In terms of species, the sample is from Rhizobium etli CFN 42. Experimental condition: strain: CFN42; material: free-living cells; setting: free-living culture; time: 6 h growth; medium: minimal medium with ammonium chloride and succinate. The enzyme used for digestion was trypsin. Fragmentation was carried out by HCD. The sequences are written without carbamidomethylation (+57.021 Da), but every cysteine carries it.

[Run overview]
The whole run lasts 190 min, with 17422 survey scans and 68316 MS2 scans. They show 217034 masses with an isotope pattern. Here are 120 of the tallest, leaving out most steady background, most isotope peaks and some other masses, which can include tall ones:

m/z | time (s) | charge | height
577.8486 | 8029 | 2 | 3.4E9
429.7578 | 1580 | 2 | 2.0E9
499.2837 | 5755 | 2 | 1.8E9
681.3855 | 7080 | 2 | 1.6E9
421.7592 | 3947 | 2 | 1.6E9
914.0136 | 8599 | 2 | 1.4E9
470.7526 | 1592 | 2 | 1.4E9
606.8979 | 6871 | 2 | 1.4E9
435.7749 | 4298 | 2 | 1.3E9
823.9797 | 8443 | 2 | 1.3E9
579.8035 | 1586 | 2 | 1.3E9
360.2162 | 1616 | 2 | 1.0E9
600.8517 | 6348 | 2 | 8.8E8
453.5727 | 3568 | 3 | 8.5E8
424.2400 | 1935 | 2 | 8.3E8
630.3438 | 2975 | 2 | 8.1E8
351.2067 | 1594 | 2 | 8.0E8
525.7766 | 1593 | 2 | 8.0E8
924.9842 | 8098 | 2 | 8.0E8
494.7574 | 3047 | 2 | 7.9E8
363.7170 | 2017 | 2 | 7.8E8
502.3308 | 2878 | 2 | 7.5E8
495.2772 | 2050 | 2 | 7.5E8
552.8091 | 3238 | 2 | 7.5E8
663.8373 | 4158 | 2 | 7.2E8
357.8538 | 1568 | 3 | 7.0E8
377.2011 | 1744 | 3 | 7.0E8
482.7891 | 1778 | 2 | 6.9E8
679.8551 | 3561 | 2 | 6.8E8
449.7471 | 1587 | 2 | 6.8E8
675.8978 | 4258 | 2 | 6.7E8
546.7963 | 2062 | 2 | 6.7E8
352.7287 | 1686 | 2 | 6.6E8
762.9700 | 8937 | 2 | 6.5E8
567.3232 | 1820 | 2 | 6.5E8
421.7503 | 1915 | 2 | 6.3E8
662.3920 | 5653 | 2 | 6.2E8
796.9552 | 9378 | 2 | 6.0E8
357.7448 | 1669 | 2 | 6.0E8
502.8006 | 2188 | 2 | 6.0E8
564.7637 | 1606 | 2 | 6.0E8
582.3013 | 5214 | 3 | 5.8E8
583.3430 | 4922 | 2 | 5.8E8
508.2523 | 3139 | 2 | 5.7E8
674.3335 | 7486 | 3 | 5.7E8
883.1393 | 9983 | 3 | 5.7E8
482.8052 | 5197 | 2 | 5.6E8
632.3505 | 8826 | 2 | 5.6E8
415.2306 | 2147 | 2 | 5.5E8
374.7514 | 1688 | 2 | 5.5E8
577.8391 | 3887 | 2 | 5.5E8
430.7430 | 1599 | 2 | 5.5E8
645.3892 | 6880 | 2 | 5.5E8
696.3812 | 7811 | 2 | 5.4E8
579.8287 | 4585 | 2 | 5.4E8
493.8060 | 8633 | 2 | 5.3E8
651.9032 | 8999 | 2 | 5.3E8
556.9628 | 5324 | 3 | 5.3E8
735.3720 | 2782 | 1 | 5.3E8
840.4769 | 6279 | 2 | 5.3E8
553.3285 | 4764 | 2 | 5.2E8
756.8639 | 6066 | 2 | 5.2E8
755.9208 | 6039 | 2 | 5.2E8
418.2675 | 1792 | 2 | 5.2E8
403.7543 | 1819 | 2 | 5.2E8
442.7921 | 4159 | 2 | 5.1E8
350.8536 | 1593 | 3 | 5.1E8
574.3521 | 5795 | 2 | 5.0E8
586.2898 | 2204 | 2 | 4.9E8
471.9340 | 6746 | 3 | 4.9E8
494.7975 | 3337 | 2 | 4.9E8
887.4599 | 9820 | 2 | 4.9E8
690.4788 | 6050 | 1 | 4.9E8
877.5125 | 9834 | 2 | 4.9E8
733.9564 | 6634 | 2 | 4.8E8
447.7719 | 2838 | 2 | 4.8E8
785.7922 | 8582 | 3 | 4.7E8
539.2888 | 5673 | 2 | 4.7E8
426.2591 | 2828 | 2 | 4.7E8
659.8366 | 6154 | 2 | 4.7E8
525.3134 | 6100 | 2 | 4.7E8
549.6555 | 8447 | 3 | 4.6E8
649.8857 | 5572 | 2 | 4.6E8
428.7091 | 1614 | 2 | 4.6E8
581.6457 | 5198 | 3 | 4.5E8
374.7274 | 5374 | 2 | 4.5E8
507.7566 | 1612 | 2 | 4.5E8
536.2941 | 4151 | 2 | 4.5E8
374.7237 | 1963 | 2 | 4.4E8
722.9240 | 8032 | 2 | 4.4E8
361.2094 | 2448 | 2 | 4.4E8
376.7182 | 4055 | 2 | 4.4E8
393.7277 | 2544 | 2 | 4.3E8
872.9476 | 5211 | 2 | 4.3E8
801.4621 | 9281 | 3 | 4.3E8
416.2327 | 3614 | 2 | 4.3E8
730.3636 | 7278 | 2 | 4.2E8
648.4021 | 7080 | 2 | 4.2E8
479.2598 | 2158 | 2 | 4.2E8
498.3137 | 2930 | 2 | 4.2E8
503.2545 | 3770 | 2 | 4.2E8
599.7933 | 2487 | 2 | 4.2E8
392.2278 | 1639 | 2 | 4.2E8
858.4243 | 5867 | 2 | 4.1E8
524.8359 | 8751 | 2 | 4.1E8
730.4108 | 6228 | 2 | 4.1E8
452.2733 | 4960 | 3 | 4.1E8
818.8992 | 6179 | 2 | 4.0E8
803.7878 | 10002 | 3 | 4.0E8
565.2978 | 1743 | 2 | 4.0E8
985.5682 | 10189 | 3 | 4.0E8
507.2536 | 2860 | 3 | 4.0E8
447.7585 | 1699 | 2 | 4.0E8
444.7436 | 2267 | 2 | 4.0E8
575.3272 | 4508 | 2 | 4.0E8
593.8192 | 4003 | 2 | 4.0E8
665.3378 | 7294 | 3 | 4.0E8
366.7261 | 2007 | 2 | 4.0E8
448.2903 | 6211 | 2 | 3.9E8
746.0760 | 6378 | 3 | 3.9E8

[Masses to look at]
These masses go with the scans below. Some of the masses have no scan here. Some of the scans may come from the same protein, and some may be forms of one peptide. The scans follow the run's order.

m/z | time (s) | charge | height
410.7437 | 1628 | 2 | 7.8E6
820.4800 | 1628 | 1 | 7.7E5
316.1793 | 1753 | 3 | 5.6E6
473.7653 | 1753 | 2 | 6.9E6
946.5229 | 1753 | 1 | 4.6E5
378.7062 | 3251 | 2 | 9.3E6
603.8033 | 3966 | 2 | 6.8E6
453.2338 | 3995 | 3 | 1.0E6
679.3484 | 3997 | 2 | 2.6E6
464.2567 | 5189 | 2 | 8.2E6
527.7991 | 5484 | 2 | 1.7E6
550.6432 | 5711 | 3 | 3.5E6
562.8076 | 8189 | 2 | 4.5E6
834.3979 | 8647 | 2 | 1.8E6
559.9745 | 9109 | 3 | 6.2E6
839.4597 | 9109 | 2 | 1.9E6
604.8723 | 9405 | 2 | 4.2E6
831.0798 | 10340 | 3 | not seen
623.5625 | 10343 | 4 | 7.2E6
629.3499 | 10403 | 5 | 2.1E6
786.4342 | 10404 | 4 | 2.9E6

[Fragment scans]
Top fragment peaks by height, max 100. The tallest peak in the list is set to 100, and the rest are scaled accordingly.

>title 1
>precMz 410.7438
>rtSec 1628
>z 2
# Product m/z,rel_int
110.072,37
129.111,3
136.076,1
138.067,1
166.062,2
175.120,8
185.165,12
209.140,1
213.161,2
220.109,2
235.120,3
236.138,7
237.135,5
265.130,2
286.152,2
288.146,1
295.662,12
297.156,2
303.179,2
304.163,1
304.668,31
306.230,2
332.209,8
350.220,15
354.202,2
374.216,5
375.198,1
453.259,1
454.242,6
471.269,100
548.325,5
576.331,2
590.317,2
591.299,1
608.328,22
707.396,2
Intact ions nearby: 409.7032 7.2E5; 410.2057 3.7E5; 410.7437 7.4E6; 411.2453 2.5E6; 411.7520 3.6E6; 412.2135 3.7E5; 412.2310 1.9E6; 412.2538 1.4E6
Call: LVHPAQR (near certain, 99%)
Protein: pyridoxal kinase (pdxK, B3PS32)
Interpreted peaks:
110.072 H immonium
175.120 y1
185.165 a2
209.140 VH-CO internal
213.161 b2
235.120 HP internal
236.138 y4^2
237.135 VH internal
286.152 y2-NH3
297.156 PAQ internal
303.179 y2
304.668 y5^2
332.209 b3-H2O
350.220 b3
354.202 y6^2
374.216 y3
453.259 y4-H2O
454.242 y4-NH3
471.269 y4
591.299 y5-NH3
608.328 y5
707.396 y6

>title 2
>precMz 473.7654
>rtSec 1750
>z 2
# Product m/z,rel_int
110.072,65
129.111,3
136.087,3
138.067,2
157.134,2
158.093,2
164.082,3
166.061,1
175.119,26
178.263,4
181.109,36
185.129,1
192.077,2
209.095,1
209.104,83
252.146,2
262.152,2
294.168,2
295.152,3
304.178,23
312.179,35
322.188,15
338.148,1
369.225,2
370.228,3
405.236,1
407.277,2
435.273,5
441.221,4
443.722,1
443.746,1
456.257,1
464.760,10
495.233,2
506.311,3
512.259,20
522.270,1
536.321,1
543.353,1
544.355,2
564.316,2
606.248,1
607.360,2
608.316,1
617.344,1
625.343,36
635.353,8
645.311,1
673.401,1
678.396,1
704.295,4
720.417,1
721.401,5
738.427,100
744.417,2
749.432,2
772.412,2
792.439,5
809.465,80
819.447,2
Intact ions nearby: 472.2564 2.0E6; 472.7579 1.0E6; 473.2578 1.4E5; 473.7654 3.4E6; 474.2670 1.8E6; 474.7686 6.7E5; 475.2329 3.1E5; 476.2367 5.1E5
Call: HALLAEHR (near certain, 99%)
Protein: pyridoxal kinase (pdxK, B3PS32)
Interpreted peaks:
110.072 H immonium
157.134 AL-CO internal
158.093 y1-NH3
175.119 y1
181.109 a2
185.129 AL internal
209.104 b2
294.168 y2-H2O
295.152 y2-NH3
304.178 b3-H2O
312.179 y2
322.188 b3
338.148 AEH internal
405.236 y7^2
407.277 a4
435.273 b4
441.221 y3
464.760 precursor-H2O^2
495.233 y4-NH3
506.311 b5
512.259 y4
607.360 a6
608.316 y5-NH3
617.344 b6-H2O
625.343 y5
635.353 b6
720.417 y6-H2O
721.401 y6-NH3
738.427 y6
744.417 a7
772.412 b7
792.439 y7-NH3
809.465 y7

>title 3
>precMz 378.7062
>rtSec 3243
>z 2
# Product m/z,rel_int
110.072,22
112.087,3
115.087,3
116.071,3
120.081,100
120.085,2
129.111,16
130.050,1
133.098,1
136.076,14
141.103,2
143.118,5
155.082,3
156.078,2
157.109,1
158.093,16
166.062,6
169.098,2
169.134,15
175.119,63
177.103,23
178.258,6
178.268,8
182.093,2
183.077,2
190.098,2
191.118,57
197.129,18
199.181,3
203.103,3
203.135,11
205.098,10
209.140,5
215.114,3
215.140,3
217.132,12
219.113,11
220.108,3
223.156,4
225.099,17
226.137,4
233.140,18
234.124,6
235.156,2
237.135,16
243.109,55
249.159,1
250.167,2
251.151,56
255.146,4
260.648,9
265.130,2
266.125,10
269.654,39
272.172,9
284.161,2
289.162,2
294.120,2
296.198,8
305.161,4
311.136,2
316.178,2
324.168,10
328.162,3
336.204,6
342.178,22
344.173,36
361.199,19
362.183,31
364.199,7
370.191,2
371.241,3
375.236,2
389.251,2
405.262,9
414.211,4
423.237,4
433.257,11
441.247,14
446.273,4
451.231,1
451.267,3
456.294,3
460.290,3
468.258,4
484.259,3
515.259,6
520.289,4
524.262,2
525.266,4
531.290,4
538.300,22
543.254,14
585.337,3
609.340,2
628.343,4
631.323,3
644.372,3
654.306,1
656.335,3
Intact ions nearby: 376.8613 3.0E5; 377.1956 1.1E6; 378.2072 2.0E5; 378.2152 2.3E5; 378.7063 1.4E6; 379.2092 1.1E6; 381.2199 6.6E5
Call: FAPVVHS (likely, 80%)
Protein: Hypothetical conserved protein (RHE_CH00790, Q2KC35), if the peptide is right
Interpreted peaks:
110.072 H immonium
120.081 F immonium
191.118 a2
219.113 b2
225.099 y2-H2O
243.109 y2
260.648 y5-H2O^2
269.654 y5^2
296.198 PVV internal
324.168 y3-H2O
336.204 VVH internal
342.178 y3
370.191 precursor-NH3^2
423.237 y4-H2O
433.257 PVVH internal
441.247 y4
520.289 y5-H2O
538.300 y5
609.340 y6

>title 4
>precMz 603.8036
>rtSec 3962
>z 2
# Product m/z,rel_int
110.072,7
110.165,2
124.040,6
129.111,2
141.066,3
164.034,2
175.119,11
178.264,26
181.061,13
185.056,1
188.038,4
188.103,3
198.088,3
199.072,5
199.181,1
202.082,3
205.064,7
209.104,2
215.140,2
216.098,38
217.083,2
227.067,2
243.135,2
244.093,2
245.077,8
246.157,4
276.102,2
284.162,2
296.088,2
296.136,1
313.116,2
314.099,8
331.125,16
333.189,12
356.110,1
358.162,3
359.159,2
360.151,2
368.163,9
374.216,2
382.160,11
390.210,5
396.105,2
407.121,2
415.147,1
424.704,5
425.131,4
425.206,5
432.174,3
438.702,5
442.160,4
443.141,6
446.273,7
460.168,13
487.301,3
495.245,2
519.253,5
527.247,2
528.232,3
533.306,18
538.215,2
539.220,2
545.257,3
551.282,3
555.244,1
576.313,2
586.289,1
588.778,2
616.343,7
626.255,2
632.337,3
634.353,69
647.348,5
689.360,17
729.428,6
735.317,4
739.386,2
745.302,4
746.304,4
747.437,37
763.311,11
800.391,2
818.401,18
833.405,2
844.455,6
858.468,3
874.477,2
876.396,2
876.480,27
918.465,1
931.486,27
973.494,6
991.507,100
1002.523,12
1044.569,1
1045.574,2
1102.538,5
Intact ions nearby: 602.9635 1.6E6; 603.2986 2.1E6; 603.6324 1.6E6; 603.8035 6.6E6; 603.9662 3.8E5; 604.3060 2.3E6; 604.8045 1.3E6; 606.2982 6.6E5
Call: SQDEITSLSAR (near certain, 99%)
Protein: Hypothetical conserved protein (RHE_CH00790, Q2KC35)
Interpreted peaks:
175.119 y1
188.103 a2
198.088 b2-H2O
199.072 b2-NH3
215.140 IT internal
216.098 b2
217.083 DE-CO internal
227.067 DE-H2O internal
243.135 EI internal
244.093 QD internal
245.077 DE internal
246.157 y2
313.116 b3-H2O
314.099 b3-NH3
331.125 b3
333.189 y3
358.162 DEI internal
432.174 a4
442.160 b4-H2O
443.141 b4-NH3
446.273 y4
460.168 b4
533.306 y5
551.282 y10-H2O^2
555.244 b5-H2O
616.343 y6-H2O
634.353 y6
729.428 y7-H2O
747.437 y7
858.468 y8-H2O
876.480 y8
973.494 y9-H2O
991.507 y9
1102.538 y10-NH3
Apparently also in the isolation window: SNEHASHILEGLETNR/3 at m/z 602.96, with b2 202.082, y3 390.210, y4 519.253, b5 539.220, b6 626.255, y5 632.337, y6 689.360, b7 763.311, y7 818.401, b8 876.396, y8 931.486, y9 1044.569

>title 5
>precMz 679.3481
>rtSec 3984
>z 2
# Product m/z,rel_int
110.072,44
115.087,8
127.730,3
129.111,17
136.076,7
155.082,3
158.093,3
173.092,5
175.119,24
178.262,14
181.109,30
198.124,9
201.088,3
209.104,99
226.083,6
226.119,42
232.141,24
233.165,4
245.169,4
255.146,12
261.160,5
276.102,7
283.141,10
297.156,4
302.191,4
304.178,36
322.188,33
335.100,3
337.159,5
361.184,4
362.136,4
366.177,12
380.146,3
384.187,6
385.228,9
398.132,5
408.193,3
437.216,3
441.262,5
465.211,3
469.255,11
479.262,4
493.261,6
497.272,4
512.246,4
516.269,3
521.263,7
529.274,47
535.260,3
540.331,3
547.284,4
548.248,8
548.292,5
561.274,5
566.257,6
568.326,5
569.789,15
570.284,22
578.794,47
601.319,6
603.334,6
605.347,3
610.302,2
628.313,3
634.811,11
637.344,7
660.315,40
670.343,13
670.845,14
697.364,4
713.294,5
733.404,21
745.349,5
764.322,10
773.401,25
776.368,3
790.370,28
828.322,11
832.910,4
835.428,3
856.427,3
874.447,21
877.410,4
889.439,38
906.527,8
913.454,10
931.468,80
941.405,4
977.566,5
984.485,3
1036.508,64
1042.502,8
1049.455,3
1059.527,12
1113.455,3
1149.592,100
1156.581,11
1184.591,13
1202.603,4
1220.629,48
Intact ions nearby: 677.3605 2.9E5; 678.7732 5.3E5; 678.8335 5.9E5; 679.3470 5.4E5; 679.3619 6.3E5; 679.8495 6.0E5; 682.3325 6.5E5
Call: HALFVENSVEGR (near certain, 99%)
Protein: Methylase protein (RHE_CH00836, Q2KBY9)
Interpreted peaks:
110.072 H immonium
158.093 y1-NH3
175.119 y1
181.109 a2
209.104 b2
232.141 y2
233.165 LF-CO internal
261.160 LF internal
304.178 b3-H2O
322.188 b3
361.184 y3
441.262 a4
469.255 b4
529.274 y5-H2O
540.331 a5
547.284 y5
568.326 b5
670.343 precursor-H2O^2
670.845 precursor-H2O^2 iso1
697.364 b6
790.370 y7
889.439 y8
1036.508 y9
1149.592 y10
1220.629 y11

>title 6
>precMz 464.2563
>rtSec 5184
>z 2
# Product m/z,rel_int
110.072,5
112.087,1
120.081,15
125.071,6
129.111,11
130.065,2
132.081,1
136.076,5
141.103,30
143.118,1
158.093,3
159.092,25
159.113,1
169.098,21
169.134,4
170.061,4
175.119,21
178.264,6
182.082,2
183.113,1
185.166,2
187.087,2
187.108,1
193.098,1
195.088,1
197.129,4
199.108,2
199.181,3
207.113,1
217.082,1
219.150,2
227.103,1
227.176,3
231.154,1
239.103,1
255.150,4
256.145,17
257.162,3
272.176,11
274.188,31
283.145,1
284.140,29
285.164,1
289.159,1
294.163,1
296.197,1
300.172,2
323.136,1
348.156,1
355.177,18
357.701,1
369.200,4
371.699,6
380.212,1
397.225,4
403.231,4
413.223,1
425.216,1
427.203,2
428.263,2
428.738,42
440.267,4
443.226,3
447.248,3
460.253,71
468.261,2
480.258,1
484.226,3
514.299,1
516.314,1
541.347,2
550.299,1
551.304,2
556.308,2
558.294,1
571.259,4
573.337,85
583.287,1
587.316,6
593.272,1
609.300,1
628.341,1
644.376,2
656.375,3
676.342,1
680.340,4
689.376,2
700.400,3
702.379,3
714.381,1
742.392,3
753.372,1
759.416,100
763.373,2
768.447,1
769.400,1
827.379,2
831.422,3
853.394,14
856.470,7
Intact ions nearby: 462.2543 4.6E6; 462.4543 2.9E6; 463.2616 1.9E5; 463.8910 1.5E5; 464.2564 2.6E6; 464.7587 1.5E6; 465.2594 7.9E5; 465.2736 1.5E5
Call: APWIGEVR (near certain, 99%)
Protein: pyridoxal kinase (pdxK, B3PS32)
Interpreted peaks:
112.087 R-NH3 immonium
141.103 a2
158.093 y1-NH3
159.092 W immonium
169.098 b2
175.119 y1
256.145 PW-CO internal
257.162 y2-NH3
272.176 WI-CO internal
274.188 y2
284.140 PW internal
300.172 WI internal
355.177 b3
371.699 y6-NH3^2
380.212 y6^2
397.225 PWI internal
403.231 y3
428.738 y7^2
440.267 a4
443.226 y4-NH3
460.253 y4
468.261 b4
556.308 y5-NH3
573.337 y5
583.287 PWIGE internal
742.392 y6-NH3
759.416 y6
856.470 y7

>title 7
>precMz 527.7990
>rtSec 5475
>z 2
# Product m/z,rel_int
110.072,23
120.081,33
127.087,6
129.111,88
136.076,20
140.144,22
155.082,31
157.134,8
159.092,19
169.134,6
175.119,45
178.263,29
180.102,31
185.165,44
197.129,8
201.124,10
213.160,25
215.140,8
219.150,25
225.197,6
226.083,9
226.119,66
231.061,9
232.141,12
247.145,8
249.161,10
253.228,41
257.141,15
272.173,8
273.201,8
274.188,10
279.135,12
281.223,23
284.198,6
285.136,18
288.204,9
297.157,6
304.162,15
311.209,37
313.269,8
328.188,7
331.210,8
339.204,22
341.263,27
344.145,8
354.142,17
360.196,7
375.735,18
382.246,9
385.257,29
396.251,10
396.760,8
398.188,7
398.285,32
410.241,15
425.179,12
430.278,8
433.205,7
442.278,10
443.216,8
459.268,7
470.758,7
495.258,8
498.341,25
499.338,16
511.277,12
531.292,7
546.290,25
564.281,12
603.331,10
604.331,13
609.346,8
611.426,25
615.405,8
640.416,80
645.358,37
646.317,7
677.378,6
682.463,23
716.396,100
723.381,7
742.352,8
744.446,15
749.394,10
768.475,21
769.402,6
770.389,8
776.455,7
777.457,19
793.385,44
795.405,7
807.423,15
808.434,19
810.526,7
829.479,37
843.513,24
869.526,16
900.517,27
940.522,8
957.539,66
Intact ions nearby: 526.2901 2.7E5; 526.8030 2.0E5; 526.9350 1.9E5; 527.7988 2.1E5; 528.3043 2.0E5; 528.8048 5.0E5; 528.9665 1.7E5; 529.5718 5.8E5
Call: PGAIAVLEER (near certain, 99%)
Protein: Methylase protein (RHE_CH00836, Q2KBY9)
Interpreted peaks:
127.087 a2
155.082 b2
175.119 y1
226.119 b3
284.198 IAV internal
304.162 y2
311.209 a4
339.204 b4
382.246 a5
410.241 b5
433.205 y3
470.758 y9-NH3^2
546.290 y4
645.358 y5
716.396 y6
829.479 y7
900.517 y8
957.539 y9

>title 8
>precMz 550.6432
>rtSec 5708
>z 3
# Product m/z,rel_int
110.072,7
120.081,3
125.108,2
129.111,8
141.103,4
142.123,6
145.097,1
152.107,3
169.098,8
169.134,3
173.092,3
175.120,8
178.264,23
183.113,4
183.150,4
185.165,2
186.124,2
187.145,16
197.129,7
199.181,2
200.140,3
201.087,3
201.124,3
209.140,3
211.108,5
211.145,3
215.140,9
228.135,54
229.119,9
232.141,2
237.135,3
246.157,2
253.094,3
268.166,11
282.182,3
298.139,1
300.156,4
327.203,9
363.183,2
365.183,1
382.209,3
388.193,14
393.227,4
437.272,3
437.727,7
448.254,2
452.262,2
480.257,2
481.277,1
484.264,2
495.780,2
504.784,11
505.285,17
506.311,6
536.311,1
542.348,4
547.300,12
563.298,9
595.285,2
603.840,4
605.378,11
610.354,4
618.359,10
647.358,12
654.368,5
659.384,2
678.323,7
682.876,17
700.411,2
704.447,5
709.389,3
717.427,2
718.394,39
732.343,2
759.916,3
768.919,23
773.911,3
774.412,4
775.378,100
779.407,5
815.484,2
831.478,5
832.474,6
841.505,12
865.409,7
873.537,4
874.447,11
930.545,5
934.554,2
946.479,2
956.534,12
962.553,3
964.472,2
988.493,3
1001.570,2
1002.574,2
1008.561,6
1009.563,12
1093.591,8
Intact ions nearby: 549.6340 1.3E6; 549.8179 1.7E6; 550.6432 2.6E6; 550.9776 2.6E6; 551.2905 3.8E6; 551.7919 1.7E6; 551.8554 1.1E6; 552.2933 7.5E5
Call: LTAASLHDHVVIFAR (near certain, 99%)
Protein: Probable transcriptional regulator protein, TetR family (RHE_CH02745, Q2K6M1)
Interpreted peaks:
110.072 H immonium
120.081 F immonium
175.120 y1
187.145 a2
197.129 b2-H2O
215.140 b2
246.157 y2
268.166 b3-H2O
393.227 y3
506.311 y4
547.300 y9^2
603.840 y10^2
605.378 y5
647.358 y11^2
682.876 y12^2
704.447 y6
709.389 y13-H2O^2
718.394 y13^2
759.916 y14-H2O^2
768.919 y14^2
841.505 y7
946.479 b9
956.534 y8
1093.591 y9
Apparently also in the isolation window: LDAEPLPGTVGIAHTR/3 at m/z 549.64, with b2 229.119, b3 300.156, y4 484.264, y6 654.368, y10 1008.561

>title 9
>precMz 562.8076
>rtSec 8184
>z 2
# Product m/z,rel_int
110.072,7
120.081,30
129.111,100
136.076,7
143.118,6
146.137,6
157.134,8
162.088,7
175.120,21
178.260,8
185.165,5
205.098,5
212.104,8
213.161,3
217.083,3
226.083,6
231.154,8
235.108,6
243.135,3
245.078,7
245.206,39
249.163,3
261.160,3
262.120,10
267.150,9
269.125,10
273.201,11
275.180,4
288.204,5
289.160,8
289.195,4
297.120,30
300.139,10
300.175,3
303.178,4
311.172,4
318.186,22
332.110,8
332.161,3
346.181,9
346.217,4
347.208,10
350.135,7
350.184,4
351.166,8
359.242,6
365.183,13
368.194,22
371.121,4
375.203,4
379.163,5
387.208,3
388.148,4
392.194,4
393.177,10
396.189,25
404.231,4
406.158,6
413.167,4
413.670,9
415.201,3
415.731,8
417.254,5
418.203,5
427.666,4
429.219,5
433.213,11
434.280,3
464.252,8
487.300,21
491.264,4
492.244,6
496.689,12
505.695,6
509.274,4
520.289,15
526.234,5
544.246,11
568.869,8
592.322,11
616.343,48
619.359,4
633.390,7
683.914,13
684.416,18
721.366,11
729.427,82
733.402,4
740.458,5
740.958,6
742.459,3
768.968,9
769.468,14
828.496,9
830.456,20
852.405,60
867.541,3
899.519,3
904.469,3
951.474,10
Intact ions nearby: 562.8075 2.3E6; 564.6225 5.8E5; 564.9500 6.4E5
Call: [Gln->pyro-Glu]-QNAVLEQALR (near certain, 99%)
Protein: Probable transcriptional regulator protein, TetR family (RHE_CH02745, Q2K6M1)
Interpreted peaks:
175.120 y1
226.083 b2
269.125 a3
288.204 y2
297.120 b3
359.242 y3
368.194 a4
379.163 b4-NH3
396.189 b4
487.300 y4
491.264 b5-H2O
492.244 b5-NH3
509.274 b5
616.343 y5
729.427 y6
828.496 y7

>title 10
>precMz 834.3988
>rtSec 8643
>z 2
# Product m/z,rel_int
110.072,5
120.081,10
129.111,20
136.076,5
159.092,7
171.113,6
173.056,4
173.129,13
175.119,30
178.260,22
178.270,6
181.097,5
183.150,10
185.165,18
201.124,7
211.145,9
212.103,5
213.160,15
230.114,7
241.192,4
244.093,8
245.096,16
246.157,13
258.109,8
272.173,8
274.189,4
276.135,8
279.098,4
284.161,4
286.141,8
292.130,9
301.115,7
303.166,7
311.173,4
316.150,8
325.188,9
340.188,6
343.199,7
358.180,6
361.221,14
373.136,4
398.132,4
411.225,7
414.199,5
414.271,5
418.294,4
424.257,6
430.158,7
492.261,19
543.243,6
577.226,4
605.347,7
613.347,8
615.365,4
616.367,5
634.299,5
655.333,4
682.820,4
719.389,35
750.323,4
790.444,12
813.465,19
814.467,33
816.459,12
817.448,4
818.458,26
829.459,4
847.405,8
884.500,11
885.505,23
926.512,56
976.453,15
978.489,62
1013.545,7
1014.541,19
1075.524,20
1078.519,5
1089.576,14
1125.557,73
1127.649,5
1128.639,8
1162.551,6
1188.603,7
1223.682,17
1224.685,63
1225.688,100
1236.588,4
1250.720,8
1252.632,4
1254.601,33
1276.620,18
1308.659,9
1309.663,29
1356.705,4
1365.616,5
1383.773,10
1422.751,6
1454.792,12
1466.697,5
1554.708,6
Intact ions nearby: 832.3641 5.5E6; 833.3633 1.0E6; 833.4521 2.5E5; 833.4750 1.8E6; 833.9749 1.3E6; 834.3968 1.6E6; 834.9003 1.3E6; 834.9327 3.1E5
Call: IGDQEFCVNIMSVR (near certain, 99%)
Protein: Probable chemotaxis protein CheW (cheW, Q2KCI0)
Interpreted peaks:
120.081 F immonium
171.113 b2
175.119 y1
274.189 y2
286.141 b3
301.115 GDQ internal
361.221 y3
373.136 DQE internal
414.199 b4
430.158 GDQE internal
492.261 y4
543.243 b5
605.347 y5
719.389 y6
818.458 y7
978.489 y8
1125.557 y9
1236.588 y10-H2O
1254.601 y10
1554.708 y13
Apparently also in the isolation window: LVAGTPLEAPTPVFPR/2 at m/z 832.97, with b2 213.160, y2 272.173, y5 615.365, y7 813.465, y8 884.500, y9 1013.545, y11 1223.682

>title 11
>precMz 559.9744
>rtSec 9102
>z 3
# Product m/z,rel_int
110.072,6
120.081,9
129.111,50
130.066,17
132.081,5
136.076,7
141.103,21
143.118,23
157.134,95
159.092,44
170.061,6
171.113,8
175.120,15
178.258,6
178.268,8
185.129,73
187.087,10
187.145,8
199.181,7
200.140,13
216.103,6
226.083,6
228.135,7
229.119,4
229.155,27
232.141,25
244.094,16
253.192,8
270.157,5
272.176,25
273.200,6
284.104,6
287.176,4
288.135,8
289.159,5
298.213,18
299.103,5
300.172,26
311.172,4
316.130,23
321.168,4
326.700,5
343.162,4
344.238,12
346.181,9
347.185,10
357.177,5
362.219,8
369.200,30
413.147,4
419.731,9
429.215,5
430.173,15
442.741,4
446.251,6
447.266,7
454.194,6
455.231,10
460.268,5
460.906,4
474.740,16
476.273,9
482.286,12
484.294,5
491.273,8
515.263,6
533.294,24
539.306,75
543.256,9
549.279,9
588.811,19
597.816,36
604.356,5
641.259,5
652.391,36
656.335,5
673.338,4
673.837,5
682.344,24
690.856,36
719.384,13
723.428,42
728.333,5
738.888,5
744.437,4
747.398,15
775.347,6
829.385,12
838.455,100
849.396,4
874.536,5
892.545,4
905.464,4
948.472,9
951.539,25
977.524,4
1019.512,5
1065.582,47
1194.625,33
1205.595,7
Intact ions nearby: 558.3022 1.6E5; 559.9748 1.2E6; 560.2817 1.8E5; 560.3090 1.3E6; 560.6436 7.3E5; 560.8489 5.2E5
Call: ALLWENIDALGLHGR (near certain, 99%)
Protein: Methylase protein (RHE_CH00836, Q2KBY9)
Interpreted peaks:
110.072 H immonium
143.118 LG-CO internal
157.134 a2
159.092 W immonium
171.113 LG internal
175.120 y1
185.129 b2
200.140 NI-CO internal
226.083 EN-H2O internal
228.135 NI internal
229.119 ID internal
232.141 y2
244.094 EN internal
270.157 y5^2
272.176 LW-CO internal
288.135 WE-CO internal
298.213 b3
300.172 LW internal
316.130 WE internal
326.700 y6^2
343.162 NID internal
357.177 ENI internal
362.219 y7^2
369.200 y3
419.731 y8^2
429.215 LWE internal
430.173 WEN internal
460.906 y12^3
476.273 y9^2
482.286 y4
484.294 b4
533.294 y10^2
539.306 y5
543.256 LWEN internal
588.811 y11-H2O^2
597.816 y11^2
652.391 y6
682.344 y12-NH3^2
690.856 y12^2
723.428 y7
738.888 y13-NH3^2
747.398 y13^2
838.455 y8
951.539 y9
1065.582 y10
1194.625 y11

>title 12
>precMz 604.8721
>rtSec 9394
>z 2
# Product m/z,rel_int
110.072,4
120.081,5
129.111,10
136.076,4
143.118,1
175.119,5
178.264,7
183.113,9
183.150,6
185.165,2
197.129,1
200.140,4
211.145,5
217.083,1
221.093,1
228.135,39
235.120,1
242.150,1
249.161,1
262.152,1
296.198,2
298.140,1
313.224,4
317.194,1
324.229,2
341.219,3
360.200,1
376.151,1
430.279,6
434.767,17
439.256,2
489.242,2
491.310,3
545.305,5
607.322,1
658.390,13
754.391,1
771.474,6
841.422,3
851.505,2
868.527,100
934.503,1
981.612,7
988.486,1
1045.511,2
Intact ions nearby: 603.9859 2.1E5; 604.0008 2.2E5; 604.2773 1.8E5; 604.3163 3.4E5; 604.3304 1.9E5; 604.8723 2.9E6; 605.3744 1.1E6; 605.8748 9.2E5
Call: GAVLPIIDLAAR (near certain, 99%)
Protein: Probable chemotaxis protein CheW (cheW, Q2KCI0)
Interpreted peaks:
175.119 y1
183.150 LP-CO internal
200.140 a3
211.145 LP internal
228.135 b3
313.224 a4
317.194 y3
324.229 LPI internal
341.219 b4
430.279 y4
434.767 y8^2
439.256 PIID internal
491.310 y9^2
545.305 y5
658.390 y6
771.474 y7
851.505 y8-NH3
868.527 y8
981.612 y9

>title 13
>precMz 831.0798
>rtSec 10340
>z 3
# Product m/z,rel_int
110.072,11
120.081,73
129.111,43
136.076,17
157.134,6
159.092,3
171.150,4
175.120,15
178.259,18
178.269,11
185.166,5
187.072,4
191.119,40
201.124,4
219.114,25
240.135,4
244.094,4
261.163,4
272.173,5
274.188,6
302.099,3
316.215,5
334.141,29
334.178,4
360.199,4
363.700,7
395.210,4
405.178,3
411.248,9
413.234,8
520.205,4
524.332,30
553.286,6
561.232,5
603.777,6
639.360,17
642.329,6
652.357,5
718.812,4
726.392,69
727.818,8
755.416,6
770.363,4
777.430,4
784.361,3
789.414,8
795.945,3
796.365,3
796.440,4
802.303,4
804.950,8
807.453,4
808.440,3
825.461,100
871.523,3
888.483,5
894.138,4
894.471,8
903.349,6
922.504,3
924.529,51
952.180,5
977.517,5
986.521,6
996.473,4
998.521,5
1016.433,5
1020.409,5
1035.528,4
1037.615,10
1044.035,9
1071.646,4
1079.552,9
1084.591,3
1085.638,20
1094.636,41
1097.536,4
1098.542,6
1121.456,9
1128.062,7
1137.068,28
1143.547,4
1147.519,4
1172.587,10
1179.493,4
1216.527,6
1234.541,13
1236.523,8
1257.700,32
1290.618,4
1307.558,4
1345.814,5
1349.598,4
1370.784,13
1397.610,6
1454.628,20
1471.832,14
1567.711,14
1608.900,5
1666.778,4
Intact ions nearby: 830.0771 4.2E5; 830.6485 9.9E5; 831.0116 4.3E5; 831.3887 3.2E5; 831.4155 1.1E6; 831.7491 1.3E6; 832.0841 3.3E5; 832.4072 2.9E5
Call: FADADEAYHTLYGLVVSDLHVR (near certain, 99%)
Protein: Probable transcriptional regulator protein, TetR family (RHE_CH02745, Q2K6M1)
Interpreted peaks:
110.072 H immonium
120.081 F immonium
136.076 Y immonium
175.120 y1
187.072 AD internal
191.119 a2
219.114 b2
274.188 y2
302.099 DAD internal
334.141 b3
334.178 LYG internal
363.700 y6^2
405.178 b4
411.248 y3
413.234 y7^2
520.205 b5
524.332 y4
561.232 b10^2
639.360 y5
718.812 b13-H2O^2
726.392 y6
727.818 b13^2
784.361 b14^2
795.945 y14-H2O^2
796.440 y14-NH3^2
804.950 y14^2
807.453 y7-H2O
808.440 y7-NH3
825.461 y7
924.529 y8
977.517 y17-H2O^2
986.521 y17^2
1020.409 b9
1035.528 y18-NH3^2
1037.615 y9
1044.035 y18^2
1079.552 y19^2
1094.636 y10
1121.456 b10
1128.062 y20-H2O^2
1137.068 y20^2
1172.587 y21^2
1216.527 b11-H2O
1234.541 b11
1257.700 y11
1370.784 y12
1397.610 b12
1454.628 b13
1471.832 y13
1567.711 b14
1608.900 y14
1666.778 b15

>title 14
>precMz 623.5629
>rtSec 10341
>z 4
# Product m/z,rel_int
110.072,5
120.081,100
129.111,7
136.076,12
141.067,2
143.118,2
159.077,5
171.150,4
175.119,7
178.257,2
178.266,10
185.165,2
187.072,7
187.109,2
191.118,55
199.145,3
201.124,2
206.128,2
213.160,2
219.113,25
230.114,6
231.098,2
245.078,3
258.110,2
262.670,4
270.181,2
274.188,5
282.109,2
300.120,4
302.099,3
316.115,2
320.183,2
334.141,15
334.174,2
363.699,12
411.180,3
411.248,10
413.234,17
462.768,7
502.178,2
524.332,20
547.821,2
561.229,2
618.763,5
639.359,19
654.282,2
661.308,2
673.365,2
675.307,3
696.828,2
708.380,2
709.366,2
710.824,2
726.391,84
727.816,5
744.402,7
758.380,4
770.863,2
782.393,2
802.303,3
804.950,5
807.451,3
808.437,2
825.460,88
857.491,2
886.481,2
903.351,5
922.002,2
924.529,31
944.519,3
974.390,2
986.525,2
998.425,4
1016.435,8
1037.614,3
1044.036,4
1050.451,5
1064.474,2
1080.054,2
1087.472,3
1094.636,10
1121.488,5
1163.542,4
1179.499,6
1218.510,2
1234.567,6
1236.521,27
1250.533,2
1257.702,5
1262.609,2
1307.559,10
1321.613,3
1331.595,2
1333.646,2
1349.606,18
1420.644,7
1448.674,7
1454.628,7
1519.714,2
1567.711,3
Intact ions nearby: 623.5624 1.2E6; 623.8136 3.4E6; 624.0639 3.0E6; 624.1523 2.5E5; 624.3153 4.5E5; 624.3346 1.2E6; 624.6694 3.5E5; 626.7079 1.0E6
The same neutral mass as scan 13, at another charge and at about the same time. The peaks in common include that scan's y7^2, y8, y9, y10, y11, y14^2, y17^2 and y18^2.
Call: FADADEAYHTLYGLVVSDLHVR (near certain, 99%)
Protein: Probable transcriptional regulator protein, TetR family (RHE_CH02745, Q2K6M1)
Interpreted peaks:
110.072 H immonium
120.081 F immonium
136.076 Y immonium
159.077 AD-CO internal
171.150 VV-CO internal
175.119 y1
185.165 LV-CO internal
187.072 AD internal
187.109 VS internal
191.118 a2
199.145 VV internal
206.128 y3^2
213.160 LV internal
219.113 b2
245.078 DE internal
258.110 ADA internal
262.670 y4^2
270.181 GLV internal
274.188 y2
302.099 DAD internal
316.115 ADE internal
320.183 y5^2
334.141 b3
334.174 LYG internal
363.699 y6^2
411.248 y3
413.234 y7^2
462.768 y8^2
524.332 y4
547.821 y10^2
561.229 b10^2
639.359 y5
708.380 y6-H2O
709.366 y6-NH3
726.391 y6
727.816 b13^2
758.380 y20^3
804.950 y14^2
807.451 y7-H2O
808.437 y7-NH3
825.460 y7
886.481 y15^2
922.002 y16^2
924.529 y8
986.525 y17^2
1037.614 y9
1044.036 y18^2
1094.636 y10
1257.702 y11
1454.628 b13
1567.711 b14

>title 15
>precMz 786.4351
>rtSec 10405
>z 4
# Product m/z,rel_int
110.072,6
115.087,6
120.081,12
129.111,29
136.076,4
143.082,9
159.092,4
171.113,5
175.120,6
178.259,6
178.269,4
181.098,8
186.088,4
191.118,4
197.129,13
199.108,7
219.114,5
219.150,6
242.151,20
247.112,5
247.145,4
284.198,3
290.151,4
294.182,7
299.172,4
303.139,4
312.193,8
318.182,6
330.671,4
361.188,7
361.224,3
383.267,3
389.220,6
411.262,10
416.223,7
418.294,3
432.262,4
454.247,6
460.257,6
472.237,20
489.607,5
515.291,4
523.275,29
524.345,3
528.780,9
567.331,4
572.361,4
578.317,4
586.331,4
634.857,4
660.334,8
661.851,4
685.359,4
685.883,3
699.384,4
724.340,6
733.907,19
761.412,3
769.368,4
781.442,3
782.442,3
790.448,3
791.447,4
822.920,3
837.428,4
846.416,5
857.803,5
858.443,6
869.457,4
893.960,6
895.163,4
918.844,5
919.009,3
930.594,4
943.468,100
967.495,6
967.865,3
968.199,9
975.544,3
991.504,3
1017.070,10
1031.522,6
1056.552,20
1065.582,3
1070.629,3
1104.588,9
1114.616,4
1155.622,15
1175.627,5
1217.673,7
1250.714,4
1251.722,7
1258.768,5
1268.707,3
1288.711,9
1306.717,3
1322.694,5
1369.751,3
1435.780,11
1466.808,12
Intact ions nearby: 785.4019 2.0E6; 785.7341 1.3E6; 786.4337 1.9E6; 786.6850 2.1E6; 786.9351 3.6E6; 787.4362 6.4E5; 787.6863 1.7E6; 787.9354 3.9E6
Call: AAVFALETLGHPVWALPTIVLPWHPGHGR (near certain, 99%)
Protein: pyridoxal kinase (pdxK, B3PS32)
Interpreted peaks:
110.072 H immonium
115.087 a2
120.081 F immonium
143.082 b2
159.092 W immonium
171.113 AV internal
175.120 y1
181.098 PT-H2O internal
191.118 FA-CO internal
197.129 PV internal
199.108 PT internal
219.114 FA internal
219.150 VF-CO internal
242.151 b3
247.145 VF internal
294.182 LPT-H2O internal
312.193 LPT internal
318.182 AVF internal
330.671 y6^2
361.224 a4
389.220 b4
411.262 PTIV internal
432.262 a5
454.247 PVWA internal
460.257 b5
472.237 y8^2
489.607 y13^3
523.275 y5
524.345 PTIVL internal
528.780 y9^2
567.331 PVWAL internal
578.317 y10^2
634.857 y11^2
660.334 y6
733.907 y13^2
781.442 y14-H2O^2
790.448 y14^2
846.416 y7
895.163 y24^3
918.844 y25^3
919.009 y16^2
943.468 y8
967.865 y26^3
968.199 y26^3 iso1
1017.070 y18^2
1056.552 y9
1155.622 y10
1268.707 y11
1288.711 b13-H2O
1306.717 b13
1369.751 y12
1466.808 y13

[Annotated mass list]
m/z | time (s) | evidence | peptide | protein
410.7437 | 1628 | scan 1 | LVHPAQR | pdxK
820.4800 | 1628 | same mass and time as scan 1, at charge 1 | LVHPAQR | pdxK
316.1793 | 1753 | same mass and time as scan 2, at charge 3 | HALLAEHR | pdxK
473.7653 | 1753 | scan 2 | HALLAEHR | pdxK
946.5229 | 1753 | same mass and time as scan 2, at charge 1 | HALLAEHR | pdxK
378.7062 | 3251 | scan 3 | FAPVVHS (uncertain) | Hypothetical conserved protein (Q2KC35), if the peptide is right
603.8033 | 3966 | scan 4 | SQDEITSLSAR | Hypothetical conserved protein (Q2KC35)
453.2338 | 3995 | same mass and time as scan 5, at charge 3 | HALFVENSVEGR | Methylase protein (Q2KBY9)
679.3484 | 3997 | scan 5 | HALFVENSVEGR | Methylase protein (Q2KBY9)
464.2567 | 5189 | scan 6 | APWIGEVR | pdxK
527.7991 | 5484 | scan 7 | PGAIAVLEER | Methylase protein (Q2KBY9)
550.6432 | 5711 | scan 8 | LTAASLHDHVVIFAR | Probable transcriptional regulator protein, TetR family (Q2K6M1)
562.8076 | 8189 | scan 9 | [Gln->pyro-Glu]-QNAVLEQALR | Probable transcriptional regulator protein, TetR family (Q2K6M1)
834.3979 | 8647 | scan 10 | IGDQEFCVNIMSVR | cheW
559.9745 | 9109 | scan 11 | ALLWENIDALGLHGR | Methylase protein (Q2KBY9)
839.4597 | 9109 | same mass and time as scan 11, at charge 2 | ALLWENIDALGLHGR | Methylase protein (Q2KBY9)
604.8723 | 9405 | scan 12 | GAVLPIIDLAAR | cheW
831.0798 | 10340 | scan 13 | FADADEAYHTLYGLVVSDLHVR | Probable transcriptional regulator protein, TetR family (Q2K6M1)
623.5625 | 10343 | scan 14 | FADADEAYHTLYGLVVSDLHVR | Probable transcriptional regulator protein, TetR family (Q2K6M1)
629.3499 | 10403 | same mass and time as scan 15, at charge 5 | AAVFALETLGHPVWALPTIVLPWHPGHGR | pdxK
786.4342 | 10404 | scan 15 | AAVFALETLGHPVWALPTIVLPWHPGHGR | pdxK

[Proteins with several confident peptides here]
- Scans 1, 2, 6 and 15: 4 peptides of pyridoxal kinase (pdxK, B3PS32). These scans cover residues 25-53, 74-81, 201-208 and 282-288 of its 291 residues.
- Scans 5, 7 and 11: 3 peptides of Methylase protein (RHE_CH00836, Q2KBY9). These scans cover residues 70-96 and 145-154 of its 186 residues.
- Scans 8, 9, 13 and 14: 3 peptides of Probable transcriptional regulator protein, TetR family (RHE_CH02745, Q2K6M1). These scans cover residues 17-26, 84-98 and 158-179 of its 218 residues.
- Scans 10 and 12: 2 peptides of Probable chemotaxis protein CheW (cheW, Q2KCI0). These scans cover residues 20-33 and 59-70 of its 155 residues.